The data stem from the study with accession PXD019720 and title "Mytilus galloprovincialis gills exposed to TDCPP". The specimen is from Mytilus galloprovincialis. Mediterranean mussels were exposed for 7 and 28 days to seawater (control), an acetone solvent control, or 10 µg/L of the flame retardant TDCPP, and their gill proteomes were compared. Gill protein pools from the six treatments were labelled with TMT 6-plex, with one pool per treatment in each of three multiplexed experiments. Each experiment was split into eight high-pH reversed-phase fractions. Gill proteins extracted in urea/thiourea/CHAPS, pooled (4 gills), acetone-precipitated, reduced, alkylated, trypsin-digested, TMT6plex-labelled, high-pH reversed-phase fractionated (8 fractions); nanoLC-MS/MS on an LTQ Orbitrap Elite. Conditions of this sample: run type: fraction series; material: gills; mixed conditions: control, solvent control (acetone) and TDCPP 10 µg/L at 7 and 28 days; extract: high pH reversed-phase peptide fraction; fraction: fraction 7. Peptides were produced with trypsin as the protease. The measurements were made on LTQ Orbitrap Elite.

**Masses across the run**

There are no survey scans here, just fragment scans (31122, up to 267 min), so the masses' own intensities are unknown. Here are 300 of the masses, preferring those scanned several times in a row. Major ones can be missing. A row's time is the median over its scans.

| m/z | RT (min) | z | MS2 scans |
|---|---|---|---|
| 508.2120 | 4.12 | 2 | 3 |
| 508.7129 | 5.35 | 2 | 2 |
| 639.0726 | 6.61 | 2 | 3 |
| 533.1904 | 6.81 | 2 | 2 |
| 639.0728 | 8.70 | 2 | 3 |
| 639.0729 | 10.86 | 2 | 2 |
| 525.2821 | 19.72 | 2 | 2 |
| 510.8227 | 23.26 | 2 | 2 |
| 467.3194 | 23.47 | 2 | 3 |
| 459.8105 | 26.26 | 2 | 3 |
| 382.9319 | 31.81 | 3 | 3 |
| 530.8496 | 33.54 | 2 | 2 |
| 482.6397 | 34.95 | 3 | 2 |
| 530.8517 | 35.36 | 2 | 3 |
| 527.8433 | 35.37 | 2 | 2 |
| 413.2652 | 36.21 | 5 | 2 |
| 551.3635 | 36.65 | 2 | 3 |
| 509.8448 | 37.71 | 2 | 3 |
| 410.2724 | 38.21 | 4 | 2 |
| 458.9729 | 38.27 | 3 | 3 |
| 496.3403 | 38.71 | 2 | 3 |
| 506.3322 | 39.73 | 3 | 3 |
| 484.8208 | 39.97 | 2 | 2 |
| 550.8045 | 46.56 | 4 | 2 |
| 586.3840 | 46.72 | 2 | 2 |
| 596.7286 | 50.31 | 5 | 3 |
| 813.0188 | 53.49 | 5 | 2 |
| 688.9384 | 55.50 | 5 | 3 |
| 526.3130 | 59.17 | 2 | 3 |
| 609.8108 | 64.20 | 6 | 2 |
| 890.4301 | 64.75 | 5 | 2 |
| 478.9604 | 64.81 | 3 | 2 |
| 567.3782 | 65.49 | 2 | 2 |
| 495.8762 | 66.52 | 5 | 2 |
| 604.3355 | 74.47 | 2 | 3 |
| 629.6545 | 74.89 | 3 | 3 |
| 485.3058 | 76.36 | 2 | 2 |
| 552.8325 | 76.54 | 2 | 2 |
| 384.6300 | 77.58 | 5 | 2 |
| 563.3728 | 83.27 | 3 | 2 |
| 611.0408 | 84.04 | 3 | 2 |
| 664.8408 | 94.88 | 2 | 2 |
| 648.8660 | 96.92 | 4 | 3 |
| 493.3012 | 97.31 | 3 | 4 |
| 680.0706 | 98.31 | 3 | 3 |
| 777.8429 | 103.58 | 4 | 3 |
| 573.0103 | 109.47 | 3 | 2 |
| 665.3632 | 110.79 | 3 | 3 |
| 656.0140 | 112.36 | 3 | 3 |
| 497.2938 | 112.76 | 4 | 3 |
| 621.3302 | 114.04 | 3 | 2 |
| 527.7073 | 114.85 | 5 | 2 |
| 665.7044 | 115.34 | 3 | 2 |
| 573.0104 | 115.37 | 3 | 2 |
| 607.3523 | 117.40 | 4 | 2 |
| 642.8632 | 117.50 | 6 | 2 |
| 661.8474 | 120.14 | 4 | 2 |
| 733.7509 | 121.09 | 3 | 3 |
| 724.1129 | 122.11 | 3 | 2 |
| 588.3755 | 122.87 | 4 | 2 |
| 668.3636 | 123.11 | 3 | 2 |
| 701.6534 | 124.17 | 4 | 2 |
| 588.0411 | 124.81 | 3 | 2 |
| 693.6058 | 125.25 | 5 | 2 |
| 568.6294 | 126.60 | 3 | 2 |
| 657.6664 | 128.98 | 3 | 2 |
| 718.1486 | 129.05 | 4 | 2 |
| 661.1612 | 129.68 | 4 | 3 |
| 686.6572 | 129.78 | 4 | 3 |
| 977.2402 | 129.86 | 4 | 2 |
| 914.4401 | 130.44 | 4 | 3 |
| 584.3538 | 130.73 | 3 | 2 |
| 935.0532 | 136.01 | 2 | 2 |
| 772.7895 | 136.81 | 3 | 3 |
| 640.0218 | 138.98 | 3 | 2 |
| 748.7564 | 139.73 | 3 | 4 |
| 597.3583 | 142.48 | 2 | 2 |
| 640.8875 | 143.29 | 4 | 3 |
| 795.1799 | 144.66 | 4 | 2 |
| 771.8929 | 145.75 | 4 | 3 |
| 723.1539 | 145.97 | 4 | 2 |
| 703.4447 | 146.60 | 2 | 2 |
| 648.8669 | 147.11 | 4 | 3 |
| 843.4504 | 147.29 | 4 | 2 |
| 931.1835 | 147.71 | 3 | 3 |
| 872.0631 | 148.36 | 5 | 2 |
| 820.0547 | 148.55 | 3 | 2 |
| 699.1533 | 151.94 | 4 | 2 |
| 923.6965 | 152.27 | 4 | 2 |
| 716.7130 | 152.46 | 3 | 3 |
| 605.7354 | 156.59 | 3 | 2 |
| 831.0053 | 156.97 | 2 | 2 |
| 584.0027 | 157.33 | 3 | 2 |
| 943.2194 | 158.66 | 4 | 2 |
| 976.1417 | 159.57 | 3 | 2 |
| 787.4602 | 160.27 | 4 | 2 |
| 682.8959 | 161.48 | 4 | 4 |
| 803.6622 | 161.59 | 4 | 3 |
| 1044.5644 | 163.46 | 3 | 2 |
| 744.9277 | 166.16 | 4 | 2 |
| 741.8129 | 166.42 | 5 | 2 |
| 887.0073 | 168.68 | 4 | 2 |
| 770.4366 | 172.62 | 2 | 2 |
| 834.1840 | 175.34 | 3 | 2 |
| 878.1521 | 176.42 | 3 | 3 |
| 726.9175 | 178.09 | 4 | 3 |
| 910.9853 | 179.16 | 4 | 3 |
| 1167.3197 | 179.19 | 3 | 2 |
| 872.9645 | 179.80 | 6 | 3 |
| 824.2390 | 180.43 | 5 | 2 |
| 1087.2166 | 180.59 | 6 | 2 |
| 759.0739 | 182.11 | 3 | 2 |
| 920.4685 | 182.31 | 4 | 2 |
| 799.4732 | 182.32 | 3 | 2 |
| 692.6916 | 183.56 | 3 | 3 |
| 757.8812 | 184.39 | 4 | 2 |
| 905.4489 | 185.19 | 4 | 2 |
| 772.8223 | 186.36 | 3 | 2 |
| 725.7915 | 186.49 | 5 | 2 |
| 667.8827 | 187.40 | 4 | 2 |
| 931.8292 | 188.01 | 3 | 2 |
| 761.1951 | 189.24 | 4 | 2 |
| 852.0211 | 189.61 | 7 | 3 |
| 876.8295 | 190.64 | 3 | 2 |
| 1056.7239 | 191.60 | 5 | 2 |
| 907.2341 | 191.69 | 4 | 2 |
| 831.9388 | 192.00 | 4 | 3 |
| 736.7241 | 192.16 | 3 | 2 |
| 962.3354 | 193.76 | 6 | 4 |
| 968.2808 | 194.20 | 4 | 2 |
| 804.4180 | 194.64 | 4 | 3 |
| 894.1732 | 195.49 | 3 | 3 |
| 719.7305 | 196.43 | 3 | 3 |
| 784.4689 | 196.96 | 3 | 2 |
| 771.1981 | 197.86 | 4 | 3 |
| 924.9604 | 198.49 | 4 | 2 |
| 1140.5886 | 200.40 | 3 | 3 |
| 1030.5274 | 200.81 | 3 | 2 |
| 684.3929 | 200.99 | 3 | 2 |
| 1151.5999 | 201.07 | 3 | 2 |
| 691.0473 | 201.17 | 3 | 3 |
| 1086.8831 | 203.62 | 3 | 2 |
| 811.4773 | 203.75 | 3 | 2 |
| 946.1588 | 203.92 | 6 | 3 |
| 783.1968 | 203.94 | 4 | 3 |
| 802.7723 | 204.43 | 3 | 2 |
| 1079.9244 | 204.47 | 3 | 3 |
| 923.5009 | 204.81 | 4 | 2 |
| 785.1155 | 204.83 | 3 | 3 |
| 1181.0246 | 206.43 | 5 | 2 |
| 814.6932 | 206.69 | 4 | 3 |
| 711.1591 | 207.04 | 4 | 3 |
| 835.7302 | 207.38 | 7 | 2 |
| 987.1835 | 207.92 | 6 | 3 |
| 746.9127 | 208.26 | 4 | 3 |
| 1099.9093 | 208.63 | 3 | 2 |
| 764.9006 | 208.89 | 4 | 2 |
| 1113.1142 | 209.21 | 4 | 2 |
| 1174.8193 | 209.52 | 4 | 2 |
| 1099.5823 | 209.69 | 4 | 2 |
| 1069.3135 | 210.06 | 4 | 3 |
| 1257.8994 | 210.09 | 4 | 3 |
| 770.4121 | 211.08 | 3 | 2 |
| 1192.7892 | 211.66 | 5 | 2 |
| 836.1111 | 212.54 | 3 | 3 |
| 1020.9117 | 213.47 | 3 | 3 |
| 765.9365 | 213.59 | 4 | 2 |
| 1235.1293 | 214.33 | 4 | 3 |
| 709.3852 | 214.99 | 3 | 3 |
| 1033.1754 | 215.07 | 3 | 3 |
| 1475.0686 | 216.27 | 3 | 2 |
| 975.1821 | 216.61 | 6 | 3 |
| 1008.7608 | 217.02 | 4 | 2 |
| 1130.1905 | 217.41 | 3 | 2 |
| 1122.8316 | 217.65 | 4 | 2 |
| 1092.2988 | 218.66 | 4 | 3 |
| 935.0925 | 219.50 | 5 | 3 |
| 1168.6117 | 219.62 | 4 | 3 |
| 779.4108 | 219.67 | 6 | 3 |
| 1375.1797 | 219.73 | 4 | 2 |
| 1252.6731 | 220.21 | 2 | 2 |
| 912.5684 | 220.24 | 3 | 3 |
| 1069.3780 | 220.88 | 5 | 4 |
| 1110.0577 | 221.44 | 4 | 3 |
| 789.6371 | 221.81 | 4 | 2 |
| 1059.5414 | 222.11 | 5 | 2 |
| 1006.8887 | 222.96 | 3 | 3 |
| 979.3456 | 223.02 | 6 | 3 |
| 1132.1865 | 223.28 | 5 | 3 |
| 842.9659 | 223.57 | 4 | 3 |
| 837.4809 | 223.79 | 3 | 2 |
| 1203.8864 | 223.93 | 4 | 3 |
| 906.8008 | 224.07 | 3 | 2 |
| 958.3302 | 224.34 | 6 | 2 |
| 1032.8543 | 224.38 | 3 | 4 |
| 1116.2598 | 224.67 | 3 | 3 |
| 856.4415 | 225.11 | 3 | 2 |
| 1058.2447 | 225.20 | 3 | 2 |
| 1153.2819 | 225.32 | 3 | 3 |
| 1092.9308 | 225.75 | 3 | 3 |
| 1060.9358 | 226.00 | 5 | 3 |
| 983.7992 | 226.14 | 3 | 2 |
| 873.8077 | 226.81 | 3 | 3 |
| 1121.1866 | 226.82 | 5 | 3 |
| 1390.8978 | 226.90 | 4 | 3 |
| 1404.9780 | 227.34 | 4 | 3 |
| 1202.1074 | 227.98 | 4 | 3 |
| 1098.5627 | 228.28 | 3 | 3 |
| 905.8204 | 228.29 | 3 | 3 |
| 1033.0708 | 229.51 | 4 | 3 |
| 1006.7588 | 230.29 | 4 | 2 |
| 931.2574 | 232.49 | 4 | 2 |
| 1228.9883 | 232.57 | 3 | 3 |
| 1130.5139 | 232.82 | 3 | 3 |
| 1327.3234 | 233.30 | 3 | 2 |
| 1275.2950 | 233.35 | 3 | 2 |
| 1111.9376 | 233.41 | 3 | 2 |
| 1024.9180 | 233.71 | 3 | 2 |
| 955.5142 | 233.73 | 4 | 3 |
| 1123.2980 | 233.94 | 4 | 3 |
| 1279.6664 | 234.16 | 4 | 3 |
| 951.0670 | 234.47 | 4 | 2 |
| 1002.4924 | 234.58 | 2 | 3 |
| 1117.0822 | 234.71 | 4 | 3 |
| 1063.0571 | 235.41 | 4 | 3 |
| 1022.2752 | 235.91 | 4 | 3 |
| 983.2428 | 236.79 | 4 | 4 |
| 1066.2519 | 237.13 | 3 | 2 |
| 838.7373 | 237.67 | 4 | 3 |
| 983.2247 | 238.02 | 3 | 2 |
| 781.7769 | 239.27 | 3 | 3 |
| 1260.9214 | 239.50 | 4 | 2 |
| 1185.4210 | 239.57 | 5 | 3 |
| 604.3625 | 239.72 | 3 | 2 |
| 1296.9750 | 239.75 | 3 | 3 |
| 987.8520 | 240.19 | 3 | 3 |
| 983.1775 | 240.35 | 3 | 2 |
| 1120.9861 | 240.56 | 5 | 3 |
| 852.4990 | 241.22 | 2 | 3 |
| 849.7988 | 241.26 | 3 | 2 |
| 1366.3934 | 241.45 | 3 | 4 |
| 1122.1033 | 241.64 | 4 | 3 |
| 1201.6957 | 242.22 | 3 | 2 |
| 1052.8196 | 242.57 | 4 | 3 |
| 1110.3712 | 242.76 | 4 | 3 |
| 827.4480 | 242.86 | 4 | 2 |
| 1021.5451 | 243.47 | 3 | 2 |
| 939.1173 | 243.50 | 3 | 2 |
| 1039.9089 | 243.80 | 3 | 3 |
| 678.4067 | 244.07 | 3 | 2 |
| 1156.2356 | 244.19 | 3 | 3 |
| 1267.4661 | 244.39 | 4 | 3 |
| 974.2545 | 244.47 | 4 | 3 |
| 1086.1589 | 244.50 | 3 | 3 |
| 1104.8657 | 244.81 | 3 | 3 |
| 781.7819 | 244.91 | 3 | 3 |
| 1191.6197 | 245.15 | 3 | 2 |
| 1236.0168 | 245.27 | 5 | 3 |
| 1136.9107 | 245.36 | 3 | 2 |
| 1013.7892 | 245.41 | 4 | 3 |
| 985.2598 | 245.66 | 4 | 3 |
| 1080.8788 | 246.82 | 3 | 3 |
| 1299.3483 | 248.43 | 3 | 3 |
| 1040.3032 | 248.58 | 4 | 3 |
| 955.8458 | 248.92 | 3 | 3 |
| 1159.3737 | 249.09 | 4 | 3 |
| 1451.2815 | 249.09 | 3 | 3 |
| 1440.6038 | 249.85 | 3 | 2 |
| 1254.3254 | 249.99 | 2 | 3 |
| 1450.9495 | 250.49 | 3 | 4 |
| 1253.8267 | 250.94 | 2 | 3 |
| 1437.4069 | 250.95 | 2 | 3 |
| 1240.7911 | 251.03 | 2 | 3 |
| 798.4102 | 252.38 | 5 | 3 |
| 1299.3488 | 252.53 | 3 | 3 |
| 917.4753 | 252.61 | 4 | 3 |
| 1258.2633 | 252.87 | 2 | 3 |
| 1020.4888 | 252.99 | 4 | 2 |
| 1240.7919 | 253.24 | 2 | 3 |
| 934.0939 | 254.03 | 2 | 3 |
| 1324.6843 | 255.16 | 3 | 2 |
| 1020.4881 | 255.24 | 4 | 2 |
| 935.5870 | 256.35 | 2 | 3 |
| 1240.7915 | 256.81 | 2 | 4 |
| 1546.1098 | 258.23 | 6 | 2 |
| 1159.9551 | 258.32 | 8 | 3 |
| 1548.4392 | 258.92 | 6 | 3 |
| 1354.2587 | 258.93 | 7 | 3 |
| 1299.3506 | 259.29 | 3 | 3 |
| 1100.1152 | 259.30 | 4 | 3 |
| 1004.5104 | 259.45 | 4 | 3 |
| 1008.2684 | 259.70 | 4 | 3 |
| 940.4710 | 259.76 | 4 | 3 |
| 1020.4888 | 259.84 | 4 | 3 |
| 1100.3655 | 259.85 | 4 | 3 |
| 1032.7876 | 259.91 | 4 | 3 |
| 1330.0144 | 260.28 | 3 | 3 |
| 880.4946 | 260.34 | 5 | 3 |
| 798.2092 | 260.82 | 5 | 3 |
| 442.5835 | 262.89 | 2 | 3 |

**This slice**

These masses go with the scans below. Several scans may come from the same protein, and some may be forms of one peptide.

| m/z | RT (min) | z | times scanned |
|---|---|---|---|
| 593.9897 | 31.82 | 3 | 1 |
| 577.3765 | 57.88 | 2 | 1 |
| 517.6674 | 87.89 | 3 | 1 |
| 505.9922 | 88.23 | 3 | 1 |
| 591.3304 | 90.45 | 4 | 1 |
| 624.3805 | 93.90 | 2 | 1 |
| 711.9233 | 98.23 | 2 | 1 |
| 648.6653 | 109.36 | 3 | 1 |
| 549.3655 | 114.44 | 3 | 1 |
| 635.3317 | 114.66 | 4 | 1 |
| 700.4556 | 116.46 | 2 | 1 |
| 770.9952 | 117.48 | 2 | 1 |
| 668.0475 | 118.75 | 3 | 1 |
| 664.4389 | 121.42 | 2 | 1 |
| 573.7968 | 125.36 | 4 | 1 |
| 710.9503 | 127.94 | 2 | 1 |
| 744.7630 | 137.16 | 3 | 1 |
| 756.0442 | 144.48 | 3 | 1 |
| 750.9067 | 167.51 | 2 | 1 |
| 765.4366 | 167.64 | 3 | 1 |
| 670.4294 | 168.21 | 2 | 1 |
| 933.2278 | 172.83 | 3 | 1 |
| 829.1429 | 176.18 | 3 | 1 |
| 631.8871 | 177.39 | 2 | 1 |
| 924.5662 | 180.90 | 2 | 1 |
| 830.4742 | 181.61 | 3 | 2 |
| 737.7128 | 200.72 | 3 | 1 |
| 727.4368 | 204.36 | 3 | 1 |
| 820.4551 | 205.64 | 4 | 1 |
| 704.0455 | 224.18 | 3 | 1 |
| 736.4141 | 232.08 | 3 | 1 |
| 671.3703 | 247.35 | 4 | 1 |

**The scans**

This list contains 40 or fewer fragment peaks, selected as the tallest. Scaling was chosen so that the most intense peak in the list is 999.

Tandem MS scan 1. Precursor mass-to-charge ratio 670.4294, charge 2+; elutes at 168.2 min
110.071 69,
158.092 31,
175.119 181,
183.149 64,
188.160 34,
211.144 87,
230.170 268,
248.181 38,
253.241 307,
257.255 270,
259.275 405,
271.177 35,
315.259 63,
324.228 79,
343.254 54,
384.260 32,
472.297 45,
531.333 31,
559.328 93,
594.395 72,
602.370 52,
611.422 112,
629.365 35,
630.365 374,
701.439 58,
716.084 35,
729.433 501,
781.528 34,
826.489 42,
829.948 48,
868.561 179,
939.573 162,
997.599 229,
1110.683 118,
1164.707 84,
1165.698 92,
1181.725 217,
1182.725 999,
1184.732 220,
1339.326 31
Best hit: (+229.16)-LESAVPLLLR
Reliability: confident
Competing matches: none in contention
Protein: Ribose-phosphate pyrophosphokinase (MGAL_10B001490, A0A8B6F652)
Peak identities: 175.119 [y1] | 611.422 [y5] | 781.528 [y7] | 868.561 [y8] | 997.599 [y9] | 343.254 [b1] | 472.297 [b2] | 559.328 [b3] | 630.365 [b4] | 729.433 [b5] | 826.489 [b6] | 939.573 [b7] | 158.092 [y1-NH3] | 271.177 [y2-NH3] | 384.260 [y3-NH3] | 594.395 [y5-NH3] | 315.259 [a1] | 531.333 [a3] | 602.370 [a4] | 701.439 [a5] | 324.228 [internal PLL] | 230.170 [intact tag]

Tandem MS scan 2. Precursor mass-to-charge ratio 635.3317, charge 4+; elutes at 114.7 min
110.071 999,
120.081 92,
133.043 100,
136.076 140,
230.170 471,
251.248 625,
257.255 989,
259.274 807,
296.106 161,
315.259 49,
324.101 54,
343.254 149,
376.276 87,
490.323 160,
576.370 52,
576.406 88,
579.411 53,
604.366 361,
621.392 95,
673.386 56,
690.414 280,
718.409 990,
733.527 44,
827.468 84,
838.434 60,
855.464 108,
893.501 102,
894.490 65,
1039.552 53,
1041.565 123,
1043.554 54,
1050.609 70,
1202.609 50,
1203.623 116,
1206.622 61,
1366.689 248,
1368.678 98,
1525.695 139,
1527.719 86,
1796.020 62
Best hit: (+229.16)-LFNNHC(+57.02)YYFSDDK(+229.16)K(+229.16)
Reliability: confident
Competing matches: none in contention
Protein: C-type lectin domain-containing protein (MGAL_10B066371, A0A8B6DQ42)
Peak identities: 376.276 [y1] | 733.527 [y2] | 343.254 [b1] | 490.323 [b2] | 604.366 [b3] | 718.409 [b4] | 855.464 [b5] | 838.434 [b5-NH3] | 315.259 [a1] | 576.370 [a3] | 690.414 [a4] | 827.468 [a5] | 110.071 [immonium H] | 120.081 [immonium F] | 133.043 [immonium C(cam)] | 136.076 [immonium Y] | 230.170 [intact tag]

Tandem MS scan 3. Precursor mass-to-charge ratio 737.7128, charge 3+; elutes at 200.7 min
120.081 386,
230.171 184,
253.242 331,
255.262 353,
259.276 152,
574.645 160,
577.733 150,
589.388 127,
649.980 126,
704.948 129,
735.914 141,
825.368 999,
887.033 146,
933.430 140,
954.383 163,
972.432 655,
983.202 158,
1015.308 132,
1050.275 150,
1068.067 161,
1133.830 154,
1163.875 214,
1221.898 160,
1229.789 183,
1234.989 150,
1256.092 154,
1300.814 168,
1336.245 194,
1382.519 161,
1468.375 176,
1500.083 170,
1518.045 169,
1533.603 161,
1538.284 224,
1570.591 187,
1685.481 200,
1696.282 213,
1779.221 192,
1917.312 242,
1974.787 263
Best hit: (+229.16)-MGYEDFMTTAVFNK(+229.16)V
Reliability: possible
Competing matches: none in contention
Protein: EF-hand domain-containing protein (MGAL_10B016292, A0A8B6CV37), if the peptide is right
Peak identities: 589.388 [y3] | 825.368 [b5] | 972.432 [b6] | 120.081 [immonium F] | 230.171 [intact tag]

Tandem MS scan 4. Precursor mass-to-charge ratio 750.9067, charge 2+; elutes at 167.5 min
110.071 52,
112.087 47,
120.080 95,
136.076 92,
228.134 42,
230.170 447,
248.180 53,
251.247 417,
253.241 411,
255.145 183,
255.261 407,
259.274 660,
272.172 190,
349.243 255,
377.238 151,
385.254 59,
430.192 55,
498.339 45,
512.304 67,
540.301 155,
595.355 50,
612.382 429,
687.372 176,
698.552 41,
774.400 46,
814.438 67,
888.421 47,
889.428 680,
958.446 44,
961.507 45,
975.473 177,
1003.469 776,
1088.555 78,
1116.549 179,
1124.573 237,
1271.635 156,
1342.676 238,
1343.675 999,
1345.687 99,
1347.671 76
Best hit: (+229.16)-FYFSDNIIPR
Reliability: confident
Competing matches: none in contention
Protein: Ribose-phosphate pyrophosphokinase (MGAL_10B001490, A0A8B6F652)
Peak identities: 272.172 [y2] | 385.254 [y3] | 498.339 [y4] | 612.382 [y5] | 814.438 [y7] | 961.507 [y8] | 1124.573 [y9] | 377.238 [b1] | 540.301 [b2] | 687.372 [b3] | 774.400 [b4] | 889.428 [b5] | 1003.469 [b6] | 1116.549 [b7] | 255.145 [y2-NH3] | 595.355 [y5-NH3] | 349.243 [a1] | 512.304 [a2] | 975.473 [a6] | 1088.555 [a7] | 228.134 [internal NI] | 430.192 [internal SDNI] | 112.087 [immonium R-NH3] | 120.080 [immonium F] | 136.076 [immonium Y] | 230.170 [intact tag]

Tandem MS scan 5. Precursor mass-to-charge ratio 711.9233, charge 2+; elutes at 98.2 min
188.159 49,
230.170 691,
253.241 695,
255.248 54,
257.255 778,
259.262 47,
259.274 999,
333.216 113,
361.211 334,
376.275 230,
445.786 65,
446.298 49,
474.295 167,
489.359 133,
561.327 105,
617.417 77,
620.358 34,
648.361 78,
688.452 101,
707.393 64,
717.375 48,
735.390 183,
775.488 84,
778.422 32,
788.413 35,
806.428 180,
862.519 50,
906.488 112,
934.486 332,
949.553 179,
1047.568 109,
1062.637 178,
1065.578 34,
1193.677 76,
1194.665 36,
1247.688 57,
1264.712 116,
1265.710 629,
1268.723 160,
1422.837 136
Best hit: (+229.16)-MLSSSAQIK(+229.16)
Reliability: confident
Competing matches: none in contention
Protein: Importin N-terminal domain-containing protein (MGAL_10B008018, A0A8B6EVV6)
Peak identities: 376.275 [y1] | 489.359 [y2] | 617.417 [y3] | 688.452 [y4] | 775.488 [y5] | 862.519 [y6] | 949.553 [y7] | 1062.637 [y8] | 361.211 [b1] | 474.295 [b2] | 561.327 [b3] | 648.361 [b4] | 735.390 [b5] | 806.428 [b6] | 934.486 [b7] | 1047.568 [b8] | 717.375 [b5-H2O] | 788.413 [b6-H2O] | 333.216 [a1] | 446.298 [a2] | 707.393 [a5] | 906.488 [a7] | 1422.837 [parent] | 230.170 [intact tag]

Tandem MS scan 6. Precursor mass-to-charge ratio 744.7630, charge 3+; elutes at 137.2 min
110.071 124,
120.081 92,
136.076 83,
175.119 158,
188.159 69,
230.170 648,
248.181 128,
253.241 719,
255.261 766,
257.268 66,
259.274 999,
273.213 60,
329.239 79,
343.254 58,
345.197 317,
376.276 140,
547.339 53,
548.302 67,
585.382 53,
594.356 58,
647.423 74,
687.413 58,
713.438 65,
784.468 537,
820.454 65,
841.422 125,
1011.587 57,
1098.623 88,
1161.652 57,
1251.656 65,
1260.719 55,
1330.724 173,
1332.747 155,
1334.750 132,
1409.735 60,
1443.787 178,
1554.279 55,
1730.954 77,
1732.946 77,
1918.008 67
Best hit: (+229.16)-N(+0.98)SK(+229.16)PTFSNLPGTIQLR
Reliability: probable
Competing matches: none in contention
Protein: Protocadherin Fat 4 (MGAL_10B040811, A0A8B6CNR6)
Peak identities: 175.119 [y1] | 687.413 [y6] | 784.468 [y7] | 1011.587 [y9] | 1098.623 [y10] | 1443.787 [y13] | 345.197 [b1] | 120.081 [immonium F] | 230.170 [intact tag]

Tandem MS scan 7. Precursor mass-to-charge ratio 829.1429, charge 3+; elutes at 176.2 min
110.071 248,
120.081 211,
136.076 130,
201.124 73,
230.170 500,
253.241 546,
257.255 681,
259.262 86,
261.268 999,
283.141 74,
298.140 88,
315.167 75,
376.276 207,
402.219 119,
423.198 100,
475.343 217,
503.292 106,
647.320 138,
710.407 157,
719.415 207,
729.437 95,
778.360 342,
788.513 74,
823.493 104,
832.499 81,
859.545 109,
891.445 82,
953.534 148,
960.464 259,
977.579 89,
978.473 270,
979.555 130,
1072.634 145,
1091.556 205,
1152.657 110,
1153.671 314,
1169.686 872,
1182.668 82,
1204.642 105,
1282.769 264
Best hit: (+229.16)-K(+229.16)FQDGFPNLFIEDVK(+229.16) via the M+1 peak
Reliability: probable
Competing matches: none in contention
Protein: Ribose-phosphate pyrophosphokinase (MGAL_10B001490, A0A8B6F652)
Peak identities: 376.276 [y1] | 475.343 [y2] | 719.415 [y4] | 832.499 [y5] | 979.555 [y6] | 977.579 [b4] | 120.081 [immonium F] | 230.170 [intact tag]

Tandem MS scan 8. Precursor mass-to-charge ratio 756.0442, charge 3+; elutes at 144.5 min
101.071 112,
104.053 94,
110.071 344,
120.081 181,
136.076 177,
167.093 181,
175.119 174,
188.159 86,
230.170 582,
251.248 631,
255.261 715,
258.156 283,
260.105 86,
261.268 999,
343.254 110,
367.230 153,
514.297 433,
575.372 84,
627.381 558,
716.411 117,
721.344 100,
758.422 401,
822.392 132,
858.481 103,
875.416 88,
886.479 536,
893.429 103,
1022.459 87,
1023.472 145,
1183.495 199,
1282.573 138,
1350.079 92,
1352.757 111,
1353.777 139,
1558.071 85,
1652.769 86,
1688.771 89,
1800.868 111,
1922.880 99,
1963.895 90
Best hit: (+229.16)-HFIMQVVC(+57.02)EATQSTETR
Reliability: confident
Competing matches: none in contention
Protein: Importin N-terminal domain-containing protein (MGAL_10B008018, A0A8B6EVV6)
Peak identities: 175.119 [y1] | 721.344 [y6] | 822.392 [y7] | 893.429 [y8] | 367.230 [b1] | 514.297 [b2] | 627.381 [b3] | 758.422 [b4] | 886.479 [b5] | 258.156 [y2-H2O] | 875.416 [y8-H2O] | 858.481 [a5] | 260.105 [internal MQ] | 101.071 [immonium Q] | 104.053 [immonium M] | 110.071 [immonium H] | 120.081 [immonium F] | 230.170 [intact tag]

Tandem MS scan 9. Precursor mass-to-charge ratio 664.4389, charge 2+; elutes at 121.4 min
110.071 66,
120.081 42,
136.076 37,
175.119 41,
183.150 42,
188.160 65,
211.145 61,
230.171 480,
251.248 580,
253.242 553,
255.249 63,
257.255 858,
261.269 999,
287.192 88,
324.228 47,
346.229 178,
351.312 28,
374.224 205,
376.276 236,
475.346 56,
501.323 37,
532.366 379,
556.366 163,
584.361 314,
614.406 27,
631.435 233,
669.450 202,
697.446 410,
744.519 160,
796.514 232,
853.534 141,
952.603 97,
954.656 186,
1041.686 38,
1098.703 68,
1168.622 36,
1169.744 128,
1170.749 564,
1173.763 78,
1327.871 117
Best hit: (+229.16)-GSPLLVGVK(+229.16)
Reliability: confident
Competing matches: none in contention
Protein: glutamine--fructose-6-phosphate transaminase (isomerizing) (MGAL_10B021185, A0A8B6F0E5)
Peak identities: 376.276 [y1] | 475.346 [y2] | 532.366 [y3] | 631.435 [y4] | 744.519 [y5] | 954.656 [y7] | 1041.686 [y8] | 287.192 [b1] | 374.224 [b2] | 584.361 [b4] | 697.446 [b5] | 796.514 [b6] | 853.534 [b7] | 952.603 [b8] | 614.406 [y4-NH3] | 346.229 [a2] | 556.366 [a4] | 669.450 [a5] | 1327.871 [parent] | 324.228 [internal PLL] | 230.171 [intact tag]

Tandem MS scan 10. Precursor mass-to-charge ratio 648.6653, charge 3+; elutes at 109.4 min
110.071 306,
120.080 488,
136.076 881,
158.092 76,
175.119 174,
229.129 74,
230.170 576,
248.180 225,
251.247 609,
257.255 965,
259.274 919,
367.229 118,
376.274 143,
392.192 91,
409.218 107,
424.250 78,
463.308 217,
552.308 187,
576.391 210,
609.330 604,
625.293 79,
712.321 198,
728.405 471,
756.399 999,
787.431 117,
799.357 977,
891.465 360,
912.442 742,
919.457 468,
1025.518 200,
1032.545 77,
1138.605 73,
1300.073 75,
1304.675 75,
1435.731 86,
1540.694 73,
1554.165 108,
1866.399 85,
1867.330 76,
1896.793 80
Best hit: (+229.16)-HGQGFYLLSSSEYAR
Reliability: confident
Competing matches: none in contention
Protein: Lethal(2) giant larvae protein (MGAL_10B072131, A0A8B6C4P6)
Peak identities: 175.119 [y1] | 409.218 [y3] | 625.293 [y5] | 712.321 [y6] | 799.357 [y7] | 912.442 [y8] | 1025.518 [y9] | 367.229 [b1] | 424.250 [b2] | 552.308 [b3] | 609.330 [b4] | 756.399 [b5] | 919.457 [b6] | 1032.545 [b7] | 158.092 [y1-NH3] | 229.129 [y2-NH3] | 392.192 [y3-NH3] | 728.405 [a5] | 891.465 [a6] | 110.071 [immonium H] | 120.080 [immonium F] | 136.076 [immonium Y] | 230.170 [intact tag]

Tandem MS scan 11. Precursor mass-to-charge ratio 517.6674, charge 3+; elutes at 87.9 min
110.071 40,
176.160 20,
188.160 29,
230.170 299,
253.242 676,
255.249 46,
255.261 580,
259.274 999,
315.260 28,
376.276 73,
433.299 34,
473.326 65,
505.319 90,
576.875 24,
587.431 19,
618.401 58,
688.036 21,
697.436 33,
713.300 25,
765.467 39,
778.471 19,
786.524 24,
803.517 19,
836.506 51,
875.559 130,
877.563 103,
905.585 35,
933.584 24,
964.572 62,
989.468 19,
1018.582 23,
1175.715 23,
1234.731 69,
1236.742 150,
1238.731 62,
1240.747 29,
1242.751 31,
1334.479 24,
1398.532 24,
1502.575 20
Best hit: (+229.16)-K(+229.16)QAFLEK(+229.16)
Reliability: probable
Competing matches: none in contention
Protein: Charged multivesicular body protein 4 (MGAL_10B035934, A0A8B6C563)
Peak identities: 376.276 [y1] | 505.319 [y2] | 618.401 [y3] | 765.467 [y4] | 836.506 [y5] | 964.572 [y6] | 587.431 [b1] | 786.524 [b3] | 933.584 [b4] | 1175.715 [b6] | 230.170 [intact tag]

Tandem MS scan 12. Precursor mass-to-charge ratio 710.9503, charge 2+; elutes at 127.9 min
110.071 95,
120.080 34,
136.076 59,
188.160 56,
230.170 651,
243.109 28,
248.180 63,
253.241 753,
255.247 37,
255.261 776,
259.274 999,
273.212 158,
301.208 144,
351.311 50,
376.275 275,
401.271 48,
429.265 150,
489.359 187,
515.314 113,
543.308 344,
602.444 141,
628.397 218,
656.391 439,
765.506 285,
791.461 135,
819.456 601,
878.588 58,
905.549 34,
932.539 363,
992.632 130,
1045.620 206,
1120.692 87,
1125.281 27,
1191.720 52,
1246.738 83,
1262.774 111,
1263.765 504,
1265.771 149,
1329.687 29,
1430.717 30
Best hit: (+229.16)-AQNLYILK(+229.16)
Reliability: confident
Competing matches: none in contention
Protein: Protocadherin Fat 4 (MGAL_10B040811, A0A8B6CNR6)
Peak identities: 376.275 [y1] | 489.359 [y2] | 602.444 [y3] | 765.506 [y4] | 878.588 [y5] | 992.632 [y6] | 1120.692 [y7] | 301.208 [b1] | 429.265 [b2] | 543.308 [b3] | 656.391 [b4] | 819.456 [b5] | 932.539 [b6] | 1045.620 [b7] | 273.212 [a1] | 401.271 [a2] | 515.314 [a3] | 628.397 [a4] | 791.461 [a5] | 243.109 [internal QN] | 136.076 [immonium Y] | 230.170 [intact tag]

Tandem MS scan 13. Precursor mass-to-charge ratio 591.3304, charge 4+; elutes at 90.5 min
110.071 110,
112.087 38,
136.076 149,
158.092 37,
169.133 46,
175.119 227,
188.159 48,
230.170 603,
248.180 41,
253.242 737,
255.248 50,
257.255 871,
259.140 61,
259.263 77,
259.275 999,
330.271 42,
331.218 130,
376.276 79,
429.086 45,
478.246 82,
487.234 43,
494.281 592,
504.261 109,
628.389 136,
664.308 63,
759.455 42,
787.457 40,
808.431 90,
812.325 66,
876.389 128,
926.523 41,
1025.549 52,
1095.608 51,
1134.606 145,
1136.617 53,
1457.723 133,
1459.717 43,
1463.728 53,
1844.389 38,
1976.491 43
Best hit: unassigned

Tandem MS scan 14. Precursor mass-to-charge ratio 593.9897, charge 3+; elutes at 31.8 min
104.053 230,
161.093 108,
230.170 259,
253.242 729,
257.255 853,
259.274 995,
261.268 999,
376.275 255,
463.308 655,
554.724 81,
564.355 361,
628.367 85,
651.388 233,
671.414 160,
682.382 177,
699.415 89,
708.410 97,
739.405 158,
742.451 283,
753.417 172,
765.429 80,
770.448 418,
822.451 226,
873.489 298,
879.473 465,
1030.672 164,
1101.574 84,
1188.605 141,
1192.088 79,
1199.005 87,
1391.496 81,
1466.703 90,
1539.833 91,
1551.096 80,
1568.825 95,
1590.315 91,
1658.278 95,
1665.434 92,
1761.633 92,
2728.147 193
Best hit: (+229.16)-GR(+14.02)GGGAAMGGGGSTSK(+229.16)
Reliability: likely
Competing matches: none in contention
Protein: THO complex subunit 4 (MGAL_10B069846, A0A8B6CH34), if the peptide is right
Peak identities: 376.275 [y1] | 463.308 [y2] | 564.355 [y3] | 651.388 [y4] | 708.410 [y5] | 765.429 [y6] | 822.451 [y7] | 879.473 [y8] | 628.367 [b5] | 699.415 [b6] | 770.448 [b7] | 682.382 [b6-NH3] | 753.417 [b7-NH3] | 671.414 [a6] | 742.451 [a7] | 104.053 [immonium M] | 230.170 [intact tag]

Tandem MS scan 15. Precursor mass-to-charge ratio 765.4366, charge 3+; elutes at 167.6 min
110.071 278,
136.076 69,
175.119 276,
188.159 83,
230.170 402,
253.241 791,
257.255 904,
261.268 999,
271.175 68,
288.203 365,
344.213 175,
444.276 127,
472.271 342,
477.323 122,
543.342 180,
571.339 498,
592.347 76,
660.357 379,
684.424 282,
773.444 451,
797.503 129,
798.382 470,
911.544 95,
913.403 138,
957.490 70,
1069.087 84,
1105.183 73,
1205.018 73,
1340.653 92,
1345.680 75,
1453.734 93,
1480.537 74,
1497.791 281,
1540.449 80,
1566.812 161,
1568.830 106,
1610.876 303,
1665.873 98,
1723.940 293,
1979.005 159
Best hit: (+229.16)-NQVILGGIK(+229.16)DYMSEIR
Reliability: confident
Competing matches: none in contention
Protein: glutamine--fructose-6-phosphate transaminase (isomerizing) (MGAL_10B021185, A0A8B6F0E5)
Peak identities: 175.119 [y1] | 288.203 [y2] | 798.382 [y6] | 913.403 [y7] | 1497.791 [y11] | 1610.876 [y12] | 344.213 [b1] | 472.271 [b2] | 571.339 [b3] | 684.424 [b4] | 797.503 [b5] | 911.544 [b7] | 271.175 [y2-NH3] | 444.276 [a2] | 543.342 [a3] | 136.076 [immonium Y] | 230.170 [intact tag]

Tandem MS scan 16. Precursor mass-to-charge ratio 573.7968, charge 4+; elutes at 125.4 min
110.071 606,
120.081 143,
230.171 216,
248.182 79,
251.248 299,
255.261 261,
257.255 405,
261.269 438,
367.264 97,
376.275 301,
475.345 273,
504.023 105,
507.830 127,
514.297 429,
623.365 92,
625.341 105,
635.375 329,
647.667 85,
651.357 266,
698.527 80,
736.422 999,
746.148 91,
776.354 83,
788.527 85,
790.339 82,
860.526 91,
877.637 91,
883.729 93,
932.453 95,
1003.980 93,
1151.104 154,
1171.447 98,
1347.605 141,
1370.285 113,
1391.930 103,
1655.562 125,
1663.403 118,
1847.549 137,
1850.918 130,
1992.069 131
Best hit: (+229.16)-FHHFFGDDNPITC(+57.02)VK(+229.16)
Reliability: probable
Competing matches: none in contention
Protein: Ribose-phosphate pyrophosphokinase (MGAL_10B001490, A0A8B6F652)
Peak identities: 376.275 [y1] | 475.345 [y2] | 635.375 [y3] | 736.422 [y4] | 514.297 [b2] | 651.357 [b3] | 623.365 [a3] | 110.071 [immonium H] | 120.081 [immonium F] | 230.171 [intact tag]

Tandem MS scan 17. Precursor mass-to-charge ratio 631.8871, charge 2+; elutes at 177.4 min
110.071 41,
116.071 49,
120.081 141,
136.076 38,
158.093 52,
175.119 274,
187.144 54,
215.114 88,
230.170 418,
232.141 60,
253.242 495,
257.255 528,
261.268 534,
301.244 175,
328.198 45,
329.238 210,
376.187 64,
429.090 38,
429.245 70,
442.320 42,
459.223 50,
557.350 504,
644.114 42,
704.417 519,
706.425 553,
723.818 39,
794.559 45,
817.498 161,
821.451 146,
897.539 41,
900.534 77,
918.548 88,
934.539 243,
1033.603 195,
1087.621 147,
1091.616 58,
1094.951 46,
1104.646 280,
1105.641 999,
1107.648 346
Best hit: (+229.16)-VIDFITLGR
Reliability: confident
Competing matches: none in contention
Protein: Lethal(2) giant larvae protein (MGAL_10B072131, A0A8B6C4P6)
Peak identities: 175.119 [y1] | 232.141 [y2] | 706.425 [y6] | 821.451 [y7] | 934.539 [y8] | 329.238 [b1] | 442.320 [b2] | 557.350 [b3] | 704.417 [b4] | 817.498 [b5] | 918.548 [b6] | 158.093 [y1-NH3] | 215.114 [y2-NH3] | 328.198 [y3-NH3] | 429.245 [y4-NH3] | 900.534 [b6-H2O] | 301.244 [a1] | 376.187 [internal IDF] | 120.081 [immonium F] | 230.170 [intact tag]

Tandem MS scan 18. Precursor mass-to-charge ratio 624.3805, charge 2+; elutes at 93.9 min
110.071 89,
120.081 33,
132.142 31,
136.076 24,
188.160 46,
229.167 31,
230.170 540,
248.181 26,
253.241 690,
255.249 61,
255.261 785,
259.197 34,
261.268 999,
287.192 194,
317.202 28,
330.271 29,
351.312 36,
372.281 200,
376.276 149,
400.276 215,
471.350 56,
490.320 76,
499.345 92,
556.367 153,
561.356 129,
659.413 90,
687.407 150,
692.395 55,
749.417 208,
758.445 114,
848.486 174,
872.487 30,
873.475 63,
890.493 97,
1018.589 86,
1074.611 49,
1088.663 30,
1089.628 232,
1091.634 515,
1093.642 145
Best hit: (+229.16)-GIVGMANK(+229.16)
Reliability: confident
Competing matches: none in contention
Protein: Peptidyl-prolyl cis-trans isomerase-like 6 (MGAL_10B087508, A0A8B6E5K7)
Peak identities: 376.276 [y1] | 490.320 [y2] | 561.356 [y3] | 692.395 [y4] | 749.417 [y5] | 848.486 [y6] | 287.192 [b1] | 400.276 [b2] | 499.345 [b3] | 556.367 [b4] | 687.407 [b5] | 758.445 [b6] | 872.487 [b7] | 259.197 [a1] | 372.281 [a2] | 471.350 [a3] | 659.413 [a5] | 230.170 [intact tag]

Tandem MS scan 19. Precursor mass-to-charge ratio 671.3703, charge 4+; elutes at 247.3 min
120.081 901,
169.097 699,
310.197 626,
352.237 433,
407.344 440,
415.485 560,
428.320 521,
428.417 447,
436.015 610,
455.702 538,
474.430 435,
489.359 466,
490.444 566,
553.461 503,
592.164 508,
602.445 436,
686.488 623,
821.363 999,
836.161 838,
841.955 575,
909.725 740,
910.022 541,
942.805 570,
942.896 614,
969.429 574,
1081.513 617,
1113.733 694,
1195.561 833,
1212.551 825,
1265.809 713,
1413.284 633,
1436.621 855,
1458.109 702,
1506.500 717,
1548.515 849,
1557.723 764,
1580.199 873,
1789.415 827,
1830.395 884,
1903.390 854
Best hit: (+229.16)-DQC(+57.02)TSFINQYAPAILELLK(+229.16)
Reliability: probable
Competing matches: none in contention
Protein: Saposin (MGAL_10B011361, A0A8B6D0W8)
Peak identities: 489.359 [y2] | 602.445 [y3] | 821.363 [b5] | 1081.513 [b7] | 1195.561 [b8] | 1557.723 [b11] | 120.081 [immonium F]

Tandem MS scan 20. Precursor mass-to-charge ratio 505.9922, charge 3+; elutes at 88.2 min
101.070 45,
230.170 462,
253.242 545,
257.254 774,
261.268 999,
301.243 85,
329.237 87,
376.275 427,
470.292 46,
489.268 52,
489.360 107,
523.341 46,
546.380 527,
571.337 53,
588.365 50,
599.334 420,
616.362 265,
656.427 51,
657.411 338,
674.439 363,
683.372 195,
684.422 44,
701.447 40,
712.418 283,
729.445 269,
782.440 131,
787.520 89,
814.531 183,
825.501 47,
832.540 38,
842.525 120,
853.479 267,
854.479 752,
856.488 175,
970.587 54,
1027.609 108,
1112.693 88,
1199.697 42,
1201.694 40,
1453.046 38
Best hit: (+229.16)-RTEIIQGLK(+229.16)
Reliability: confident
Competing matches: none in contention
Protein: glutamine--fructose-6-phosphate transaminase (isomerizing) (MGAL_10B021185, A0A8B6F0E5)
Peak identities: 376.275 [y1] | 489.360 [y2] | 546.380 [y3] | 674.439 [y4] | 787.520 [y5] | 616.362 [b3] | 729.445 [b4] | 842.525 [b5] | 970.587 [b6] | 1027.609 [b7] | 656.427 [y4-H2O] | 657.411 [y4-NH3] | 1112.693 [y8-H2O] | 470.292 [b2-NH3] | 599.334 [b3-NH3] | 712.418 [b4-NH3] | 825.501 [b5-NH3] | 588.365 [a3] | 701.447 [a4] | 814.531 [a5] | 101.070 [immonium Q] | 230.170 [intact tag]

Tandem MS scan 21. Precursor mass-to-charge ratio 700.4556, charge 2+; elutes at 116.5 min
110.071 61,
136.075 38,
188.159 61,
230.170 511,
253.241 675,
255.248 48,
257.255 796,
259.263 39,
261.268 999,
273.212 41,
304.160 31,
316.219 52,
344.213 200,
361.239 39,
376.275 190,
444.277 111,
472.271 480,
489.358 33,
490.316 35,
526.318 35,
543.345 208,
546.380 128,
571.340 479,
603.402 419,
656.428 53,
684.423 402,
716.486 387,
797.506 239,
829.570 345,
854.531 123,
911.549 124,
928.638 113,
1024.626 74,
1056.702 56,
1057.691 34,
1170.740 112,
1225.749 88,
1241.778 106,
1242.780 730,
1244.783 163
Compared with scan 15, this peptide measures about 894.39 Da lighter. Recurring here: scan 15's b1, b2, b3, b4, b5 and b7. Shifted by that mass: that scan's y11 to 603.402 (y4 here), y12 to 716.486 (y5 here).
Best hit: (+229.16)-NQVILGGIK(+229.16)
Reliability: confident
Competing matches: none in contention
Protein: glutamine--fructose-6-phosphate transaminase (isomerizing) (MGAL_10B021185, A0A8B6F0E5)
Peak identities: 376.275 [y1] | 489.358 [y2] | 546.380 [y3] | 603.402 [y4] | 716.486 [y5] | 829.570 [y6] | 928.638 [y7] | 1056.702 [y8] | 344.213 [b1] | 472.271 [b2] | 571.340 [b3] | 684.423 [b4] | 797.506 [b5] | 854.531 [b6] | 911.549 [b7] | 1024.626 [b8] | 316.219 [a1] | 444.277 [a2] | 543.345 [a3] | 656.428 [a4] | 230.170 [intact tag]

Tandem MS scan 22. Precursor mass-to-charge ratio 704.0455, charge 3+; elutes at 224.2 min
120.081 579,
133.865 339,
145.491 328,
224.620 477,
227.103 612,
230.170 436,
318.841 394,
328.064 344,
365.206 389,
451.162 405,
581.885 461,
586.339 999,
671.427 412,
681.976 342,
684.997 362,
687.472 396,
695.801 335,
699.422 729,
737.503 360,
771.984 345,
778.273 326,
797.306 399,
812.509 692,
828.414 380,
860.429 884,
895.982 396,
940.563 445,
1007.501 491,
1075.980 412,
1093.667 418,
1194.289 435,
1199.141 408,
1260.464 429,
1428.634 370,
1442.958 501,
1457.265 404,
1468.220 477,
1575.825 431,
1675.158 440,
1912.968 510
Best hit: (+229.16)-VQELLQYFPEMISQR
Reliability: probable
Competing matches: none in contention
Protein: PLAT domain-containing protein (MGAL_10B034120, A0A8B6ER29)
Peak identities: 860.429 [y7] | 1007.501 [y8] | 586.339 [b3] | 699.422 [b4] | 812.509 [b5] | 940.563 [b6] | 671.427 [a4] | 120.081 [immonium F] | 230.170 [intact tag]

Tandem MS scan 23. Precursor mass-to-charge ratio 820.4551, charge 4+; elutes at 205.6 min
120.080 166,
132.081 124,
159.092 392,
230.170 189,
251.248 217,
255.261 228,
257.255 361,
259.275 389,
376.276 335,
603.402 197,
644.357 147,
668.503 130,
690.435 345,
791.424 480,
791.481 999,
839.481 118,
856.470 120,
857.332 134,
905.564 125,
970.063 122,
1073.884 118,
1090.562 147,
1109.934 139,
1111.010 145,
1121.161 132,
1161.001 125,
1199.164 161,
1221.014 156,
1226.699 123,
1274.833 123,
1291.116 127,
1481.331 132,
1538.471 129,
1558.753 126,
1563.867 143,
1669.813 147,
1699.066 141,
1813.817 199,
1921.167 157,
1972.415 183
Best hit: (+229.16)-TQNAFLADVK(+229.16)DVAENNWITSNLK(+229.16)
Reliability: probable
Competing matches: none in contention
Protein: C-type lectin domain-containing protein (MGAL_10B066371, A0A8B6DQ42)
Peak identities: 376.276 [y1] | 603.402 [y3] | 690.435 [y4] | 791.481 [y5] | 644.357 [b4] | 791.424 [b5] | 1090.562 [b8] | 120.080 [immonium F] | 159.092 [immonium W] | 230.170 [intact tag]

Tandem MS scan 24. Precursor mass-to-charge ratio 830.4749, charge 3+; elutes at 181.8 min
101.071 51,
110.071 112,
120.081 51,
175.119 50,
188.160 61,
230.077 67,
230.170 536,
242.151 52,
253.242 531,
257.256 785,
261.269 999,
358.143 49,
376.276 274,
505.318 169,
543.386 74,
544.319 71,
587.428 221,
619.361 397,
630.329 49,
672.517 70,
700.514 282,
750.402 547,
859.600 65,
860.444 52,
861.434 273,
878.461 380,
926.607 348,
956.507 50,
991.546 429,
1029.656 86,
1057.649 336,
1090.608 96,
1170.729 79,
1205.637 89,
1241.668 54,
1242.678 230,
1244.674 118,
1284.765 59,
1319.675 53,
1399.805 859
Best hit: (+229.16)-K(+229.16)LPEMINDVLQMNEK(+229.16)
Reliability: confident
Competing matches: none in contention
Protein: glutamine--fructose-6-phosphate transaminase (isomerizing) (MGAL_10B021185, A0A8B6F0E5)
Peak identities: 376.276 [y1] | 505.318 [y2] | 619.361 [y3] | 750.402 [y4] | 878.461 [y5] | 991.546 [y6] | 1090.608 [y7] | 1205.637 [y8] | 1319.675 [y9] | 587.428 [b1] | 700.514 [b2] | 926.607 [b4] | 1057.649 [b5] | 1170.729 [b6] | 1284.765 [b7] | 1399.805 [b8] | 860.444 [y5-H2O] | 861.434 [y5-NH3] | 672.517 [a2] | 1029.656 [a5] | 230.077 [internal ND] | 242.151 [internal LQ] | 358.143 [internal PEM] | 101.071 [immonium Q] | 230.170 [intact tag]

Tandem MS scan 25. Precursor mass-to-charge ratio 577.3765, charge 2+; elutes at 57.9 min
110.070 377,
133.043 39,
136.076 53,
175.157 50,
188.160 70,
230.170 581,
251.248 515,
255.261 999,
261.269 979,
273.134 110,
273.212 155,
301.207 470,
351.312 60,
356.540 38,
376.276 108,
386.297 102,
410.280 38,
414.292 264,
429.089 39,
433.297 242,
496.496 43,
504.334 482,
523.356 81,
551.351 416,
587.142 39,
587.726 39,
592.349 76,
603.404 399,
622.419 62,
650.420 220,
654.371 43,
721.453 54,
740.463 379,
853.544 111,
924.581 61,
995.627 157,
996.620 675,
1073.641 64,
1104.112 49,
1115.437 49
Best hit: (+229.16)-AIHVAGK(+229.16)
Reliability: confident
Competing matches: none in contention
Protein: C-type lectin domain-containing protein (MGAL_10B066371, A0A8B6DQ42)
Peak identities: 376.276 [y1] | 433.297 [y2] | 504.334 [y3] | 603.404 [y4] | 740.463 [y5] | 853.544 [y6] | 301.207 [b1] | 414.292 [b2] | 551.351 [b3] | 650.420 [b4] | 721.453 [b5] | 273.212 [a1] | 386.297 [a2] | 523.356 [a3] | 110.070 [immonium H] | 230.170 [intact tag]

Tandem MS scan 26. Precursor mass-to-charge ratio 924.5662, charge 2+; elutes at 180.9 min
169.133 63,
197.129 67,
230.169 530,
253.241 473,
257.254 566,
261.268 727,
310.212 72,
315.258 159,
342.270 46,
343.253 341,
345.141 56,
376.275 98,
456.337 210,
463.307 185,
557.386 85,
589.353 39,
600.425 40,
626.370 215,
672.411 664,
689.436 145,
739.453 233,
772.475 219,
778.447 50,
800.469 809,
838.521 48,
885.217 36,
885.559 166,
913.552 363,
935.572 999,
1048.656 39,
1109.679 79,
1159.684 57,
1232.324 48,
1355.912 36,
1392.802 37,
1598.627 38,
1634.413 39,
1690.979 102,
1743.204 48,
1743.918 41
Best hit: (+229.16)-LLTDQIPVLYSK(+229.16)
Reliability: confident
Competing matches: none in contention
Protein: glutamine--fructose-6-phosphate transaminase (isomerizing) (MGAL_10B021185, A0A8B6F0E5)
Peak identities: 376.275 [y1] | 463.307 [y2] | 626.370 [y3] | 739.453 [y4] | 838.521 [y5] | 935.572 [y6] | 1048.656 [y7] | 343.253 [b1] | 456.337 [b2] | 557.386 [b3] | 672.411 [b4] | 800.469 [b5] | 913.552 [b6] | 1109.679 [b8] | 1159.684 [y8-NH3] | 315.258 [a1] | 772.475 [a5] | 885.559 [a6] | 169.133 [internal PV-CO] | 197.129 [internal PV] | 310.212 [internal IPV] | 345.141 [internal TDQ] | 230.169 [intact tag]

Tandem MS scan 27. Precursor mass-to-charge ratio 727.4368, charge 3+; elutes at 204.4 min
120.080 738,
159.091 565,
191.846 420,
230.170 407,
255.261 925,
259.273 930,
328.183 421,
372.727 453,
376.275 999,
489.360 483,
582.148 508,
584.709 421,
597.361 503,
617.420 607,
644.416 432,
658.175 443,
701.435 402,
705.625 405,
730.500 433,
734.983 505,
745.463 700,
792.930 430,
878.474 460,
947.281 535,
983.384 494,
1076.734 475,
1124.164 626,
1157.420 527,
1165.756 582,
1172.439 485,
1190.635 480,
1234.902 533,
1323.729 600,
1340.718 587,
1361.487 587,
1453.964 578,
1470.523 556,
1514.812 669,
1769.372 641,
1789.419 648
Best hit: (+229.16)-SLLTTTETNFLLQIK(+229.16)
Reliability: confident
Competing matches: none in contention
Protein: Protocadherin Fat 4 (MGAL_10B040811, A0A8B6CNR6)
Peak identities: 376.275 [y1] | 489.360 [y2] | 617.420 [y3] | 730.500 [y4] | 644.416 [b4] | 745.463 [b5] | 1190.635 [b9] | 120.080 [immonium F] | 230.170 [intact tag]

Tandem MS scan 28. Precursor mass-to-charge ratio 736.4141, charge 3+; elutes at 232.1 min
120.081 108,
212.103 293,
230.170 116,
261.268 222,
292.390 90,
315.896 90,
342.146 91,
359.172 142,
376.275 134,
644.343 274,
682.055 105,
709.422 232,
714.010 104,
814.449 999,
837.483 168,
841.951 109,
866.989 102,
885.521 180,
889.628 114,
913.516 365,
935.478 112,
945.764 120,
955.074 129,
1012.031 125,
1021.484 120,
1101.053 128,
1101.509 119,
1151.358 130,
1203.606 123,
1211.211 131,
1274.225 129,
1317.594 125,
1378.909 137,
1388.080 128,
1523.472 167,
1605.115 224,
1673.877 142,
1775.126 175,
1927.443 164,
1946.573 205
Best hit: no confident match

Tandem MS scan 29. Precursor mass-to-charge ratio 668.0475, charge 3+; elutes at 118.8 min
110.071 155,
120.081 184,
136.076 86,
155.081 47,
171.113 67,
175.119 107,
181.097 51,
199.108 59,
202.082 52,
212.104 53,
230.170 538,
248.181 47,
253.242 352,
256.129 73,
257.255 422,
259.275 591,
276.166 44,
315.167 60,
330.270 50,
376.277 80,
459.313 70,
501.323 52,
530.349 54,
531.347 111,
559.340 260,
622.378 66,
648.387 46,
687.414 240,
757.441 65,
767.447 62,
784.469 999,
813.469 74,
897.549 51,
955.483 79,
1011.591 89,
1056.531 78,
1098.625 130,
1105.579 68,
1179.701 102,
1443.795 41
Against scan 6, this peptide measures about 230.15 Da lighter. Shared peaks include scan 6's y1, y6, y7, y9, y10 and y13.
Best hit: NSK(+229.16)PTFSNLPGTIQLR
Reliability: confident
Competing matches: none in contention
Protein: Protocadherin Fat 4 (MGAL_10B040811, A0A8B6CNR6)
Peak identities: 175.119 [y1] | 687.414 [y6] | 784.469 [y7] | 897.549 [y8] | 1011.591 [y9] | 1098.625 [y10] | 1443.795 [y13] | 202.082 [b2] | 559.340 [b3] | 757.441 [b5] | 1105.579 [b8] | 767.447 [y7-NH3] | 531.347 [a3] | 155.081 [internal PG] | 171.113 [internal PT-CO] | 181.097 [internal PT-H2O] | 199.108 [internal PT] | 256.129 [internal PGT] | 315.167 [internal SNL] | 120.081 [immonium F] | 230.170 [intact tag]

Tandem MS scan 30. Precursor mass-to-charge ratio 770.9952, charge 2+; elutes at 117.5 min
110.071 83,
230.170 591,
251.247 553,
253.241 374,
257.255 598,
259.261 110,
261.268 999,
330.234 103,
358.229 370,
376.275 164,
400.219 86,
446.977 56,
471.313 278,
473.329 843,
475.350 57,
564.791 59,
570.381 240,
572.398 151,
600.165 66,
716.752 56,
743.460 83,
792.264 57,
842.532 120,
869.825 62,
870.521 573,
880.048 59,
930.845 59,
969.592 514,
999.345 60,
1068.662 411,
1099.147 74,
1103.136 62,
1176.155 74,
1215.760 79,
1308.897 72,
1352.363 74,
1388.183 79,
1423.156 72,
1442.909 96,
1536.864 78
Best hit: (+229.16)-QIVSNVVVPK(+229.16)
Reliability: confident
Competing matches: none in contention
Protein: TIR domain-containing protein (MGAL_10B061984, A0A8B6D7I4)
Peak identities: 376.275 [y1] | 473.329 [y2] | 572.398 [y3] | 358.229 [b1] | 471.313 [b2] | 570.381 [b3] | 870.521 [b6] | 969.592 [b7] | 1068.662 [b8] | 330.234 [a1] | 842.532 [a6] | 400.219 [internal VSNV] | 230.170 [intact tag]

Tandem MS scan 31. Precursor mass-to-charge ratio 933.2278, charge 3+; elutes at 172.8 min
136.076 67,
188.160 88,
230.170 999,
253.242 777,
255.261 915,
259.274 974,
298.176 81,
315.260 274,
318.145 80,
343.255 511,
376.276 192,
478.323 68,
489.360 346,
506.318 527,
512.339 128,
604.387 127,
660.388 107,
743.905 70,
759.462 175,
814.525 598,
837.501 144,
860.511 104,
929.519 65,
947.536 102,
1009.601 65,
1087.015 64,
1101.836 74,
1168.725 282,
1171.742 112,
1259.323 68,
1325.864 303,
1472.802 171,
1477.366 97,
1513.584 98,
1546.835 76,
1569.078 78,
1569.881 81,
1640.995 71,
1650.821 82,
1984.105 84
Best hit: (+229.16)-IYPGVTSPISLDGPK(+229.16)PLDIK(+229.16)
Reliability: confident
Competing matches: none in contention
Protein: polynucleotide adenylyltransferase (MGAL_10B036428, A0A8B6CMI5)
Peak identities: 376.276 [y1] | 489.360 [y2] | 604.387 [y3] | 814.525 [y5] | 1325.864 [y8] | 1640.995 [y11] | 343.255 [b1] | 506.318 [b2] | 660.388 [b4] | 759.462 [b5] | 860.511 [b6] | 947.536 [b7] | 929.519 [b7-H2O] | 315.260 [a1] | 478.323 [a2] | 298.176 [internal SPI] | 318.145 [internal YPG] | 512.339 [internal GPK(+229.16)] | 136.076 [immonium Y] | 230.170 [intact tag]

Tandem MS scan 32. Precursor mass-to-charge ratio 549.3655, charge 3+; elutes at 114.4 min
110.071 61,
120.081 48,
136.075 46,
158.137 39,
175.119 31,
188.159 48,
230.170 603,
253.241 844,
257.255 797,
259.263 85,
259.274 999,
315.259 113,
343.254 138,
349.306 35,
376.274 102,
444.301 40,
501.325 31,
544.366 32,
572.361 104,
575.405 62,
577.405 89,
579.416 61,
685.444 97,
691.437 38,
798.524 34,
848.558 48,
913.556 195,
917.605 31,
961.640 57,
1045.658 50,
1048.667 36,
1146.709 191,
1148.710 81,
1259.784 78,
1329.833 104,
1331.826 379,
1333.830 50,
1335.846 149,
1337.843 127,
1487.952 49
Best hit: (+229.16)-ITGALLDK(+229.16)K(+229.16)
Reliability: confident
Competing matches: none in contention
Protein: Phosphohistidine phosphatase (MGAL_10B076093, A0A8B6FX39)
Peak identities: 376.274 [y1] | 848.558 [y3] | 961.640 [y4] | 343.254 [b1] | 444.301 [b2] | 501.325 [b3] | 572.361 [b4] | 685.444 [b5] | 798.524 [b6] | 913.556 [b7] | 315.259 [a1] | 544.366 [a4] | 230.170 [intact tag]

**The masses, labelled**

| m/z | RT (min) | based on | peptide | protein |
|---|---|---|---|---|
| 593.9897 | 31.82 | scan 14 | (+229.16)-GR(+14.02)GGGAAMGGGGSTSK(+229.16) (uncertain) | THO complex subunit 4 (A0A8B6CH34), if the peptide is right |
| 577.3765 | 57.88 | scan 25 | (+229.16)-AIHVAGK(+229.16) | C-type lectin domain-containing protein (A0A8B6DQ42) |
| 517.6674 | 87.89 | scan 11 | (+229.16)-K(+229.16)QAFLEK(+229.16) | Charged multivesicular body protein 4 (A0A8B6C563) |
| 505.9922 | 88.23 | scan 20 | (+229.16)-RTEIIQGLK(+229.16) | glutamine--fructose-6-phosphate transaminase (isomerizing) (A0A8B6F0E5) |
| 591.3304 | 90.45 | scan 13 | no label | - |
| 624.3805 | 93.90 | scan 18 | (+229.16)-GIVGMANK(+229.16) | Peptidyl-prolyl cis-trans isomerase-like 6 (A0A8B6E5K7) |
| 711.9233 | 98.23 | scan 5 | (+229.16)-MLSSSAQIK(+229.16) | Importin N-terminal domain-containing protein (A0A8B6EVV6) |
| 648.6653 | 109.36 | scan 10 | (+229.16)-HGQGFYLLSSSEYAR | Lethal(2) giant larvae protein (A0A8B6C4P6) |
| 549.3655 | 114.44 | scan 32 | (+229.16)-ITGALLDK(+229.16)K(+229.16) | Phosphohistidine phosphatase (A0A8B6FX39) |
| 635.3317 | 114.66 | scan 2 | (+229.16)-LFNNHC(+57.02)YYFSDDK(+229.16)K(+229.16) | C-type lectin domain-containing protein (A0A8B6DQ42) |
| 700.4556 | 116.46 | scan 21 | (+229.16)-NQVILGGIK(+229.16) | glutamine--fructose-6-phosphate transaminase (isomerizing) (A0A8B6F0E5) |
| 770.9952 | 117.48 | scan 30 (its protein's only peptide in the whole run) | (+229.16)-QIVSNVVVPK(+229.16) | TIR domain-containing protein (A0A8B6D7I4) (rests on one peptide) |
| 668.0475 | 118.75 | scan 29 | NSK(+229.16)PTFSNLPGTIQLR | Protocadherin Fat 4 (A0A8B6CNR6) |
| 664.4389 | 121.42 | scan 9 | (+229.16)-GSPLLVGVK(+229.16) | glutamine--fructose-6-phosphate transaminase (isomerizing) (A0A8B6F0E5) |
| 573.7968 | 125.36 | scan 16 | (+229.16)-FHHFFGDDNPITC(+57.02)VK(+229.16) | Ribose-phosphate pyrophosphokinase (A0A8B6F652) |
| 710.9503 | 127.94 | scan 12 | (+229.16)-AQNLYILK(+229.16) | Protocadherin Fat 4 (A0A8B6CNR6) |
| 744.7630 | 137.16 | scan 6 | (+229.16)-N(+0.98)SK(+229.16)PTFSNLPGTIQLR | Protocadherin Fat 4 (A0A8B6CNR6) |
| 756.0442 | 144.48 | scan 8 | (+229.16)-HFIMQVVC(+57.02)EATQSTETR | Importin N-terminal domain-containing protein (A0A8B6EVV6) |
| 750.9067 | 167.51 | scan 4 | (+229.16)-FYFSDNIIPR | Ribose-phosphate pyrophosphokinase (A0A8B6F652) |
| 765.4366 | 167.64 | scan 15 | (+229.16)-NQVILGGIK(+229.16)DYMSEIR | glutamine--fructose-6-phosphate transaminase (isomerizing) (A0A8B6F0E5) |
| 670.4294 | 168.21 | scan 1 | (+229.16)-LESAVPLLLR | Ribose-phosphate pyrophosphokinase (A0A8B6F652) |
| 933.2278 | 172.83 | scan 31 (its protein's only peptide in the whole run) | (+229.16)-IYPGVTSPISLDGPK(+229.16)PLDIK(+229.16) | polynucleotide adenylyltransferase (A0A8B6CMI5) (rests on one peptide) |
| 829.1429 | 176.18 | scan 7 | (+229.16)-K(+229.16)FQDGFPNLFIEDVK(+229.16) via the M+1 peak | Ribose-phosphate pyrophosphokinase (A0A8B6F652) |
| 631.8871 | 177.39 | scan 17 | (+229.16)-VIDFITLGR | Lethal(2) giant larvae protein (A0A8B6C4P6) |
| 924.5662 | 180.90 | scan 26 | (+229.16)-LLTDQIPVLYSK(+229.16) | glutamine--fructose-6-phosphate transaminase (isomerizing) (A0A8B6F0E5) |
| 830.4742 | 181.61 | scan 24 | (+229.16)-K(+229.16)LPEMINDVLQMNEK(+229.16) | glutamine--fructose-6-phosphate transaminase (isomerizing) (A0A8B6F0E5) |
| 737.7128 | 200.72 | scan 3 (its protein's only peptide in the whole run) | (+229.16)-MGYEDFMTTAVFNK(+229.16)V (uncertain) | EF-hand domain-containing protein (A0A8B6CV37), if the peptide is right (rests on one peptide) |
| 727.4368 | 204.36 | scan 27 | (+229.16)-SLLTTTETNFLLQIK(+229.16) | Protocadherin Fat 4 (A0A8B6CNR6) |
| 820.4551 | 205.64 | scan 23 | (+229.16)-TQNAFLADVK(+229.16)DVAENNWITSNLK(+229.16) | C-type lectin domain-containing protein (A0A8B6DQ42) |
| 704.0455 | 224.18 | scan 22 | (+229.16)-VQELLQYFPEMISQR | PLAT domain-containing protein (A0A8B6ER29) |
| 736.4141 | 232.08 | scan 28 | no label | - |
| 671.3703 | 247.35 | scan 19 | (+229.16)-DQC(+57.02)TSFINQYAPAILELLK(+229.16) | Saposin (A0A8B6D0W8) |

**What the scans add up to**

- Scans 1, 4, 7 and 16: 4 peptides of Ribose-phosphate pyrophosphokinase (MGAL_10B001490, A0A8B6F652). These scans cover residues 74-88, 181-200 and 224-238 of its 333 residues.
- Scans 2, 23 and 25: 3 peptides of C-type lectin domain-containing protein (MGAL_10B066371, A0A8B6DQ42). These scans cover residues 54-67, 78-100 and 153-159 of its 184 residues.
- Scans 5 and 8: 2 peptides of Importin N-terminal domain-containing protein (MGAL_10B008018, A0A8B6EVV6). These scans cover residues 216-232 and 729-737 of its 993 residues.
- Scans 6, 12, 27 and 29: 3 peptides of Protocadherin Fat 4 (MGAL_10B040811, A0A8B6CNR6). These scans cover residues 980-994, 1120-1135 and 1401-1408 of its 3440 residues.
- Scans 9, 15, 20, 21, 24 and 26: 6 peptides of glutamine--fructose-6-phosphate transaminase (isomerizing) (MGAL_10B021185, A0A8B6F0E5). These scans cover residues 36-44, 49-60, 190-205 and 344-367 of its 524 residues.
- Scans 10 and 17: 2 peptides of Lethal(2) giant larvae protein (MGAL_10B072131, A0A8B6C4P6). These scans cover residues 45-53 and 581-595 of its 789 residues.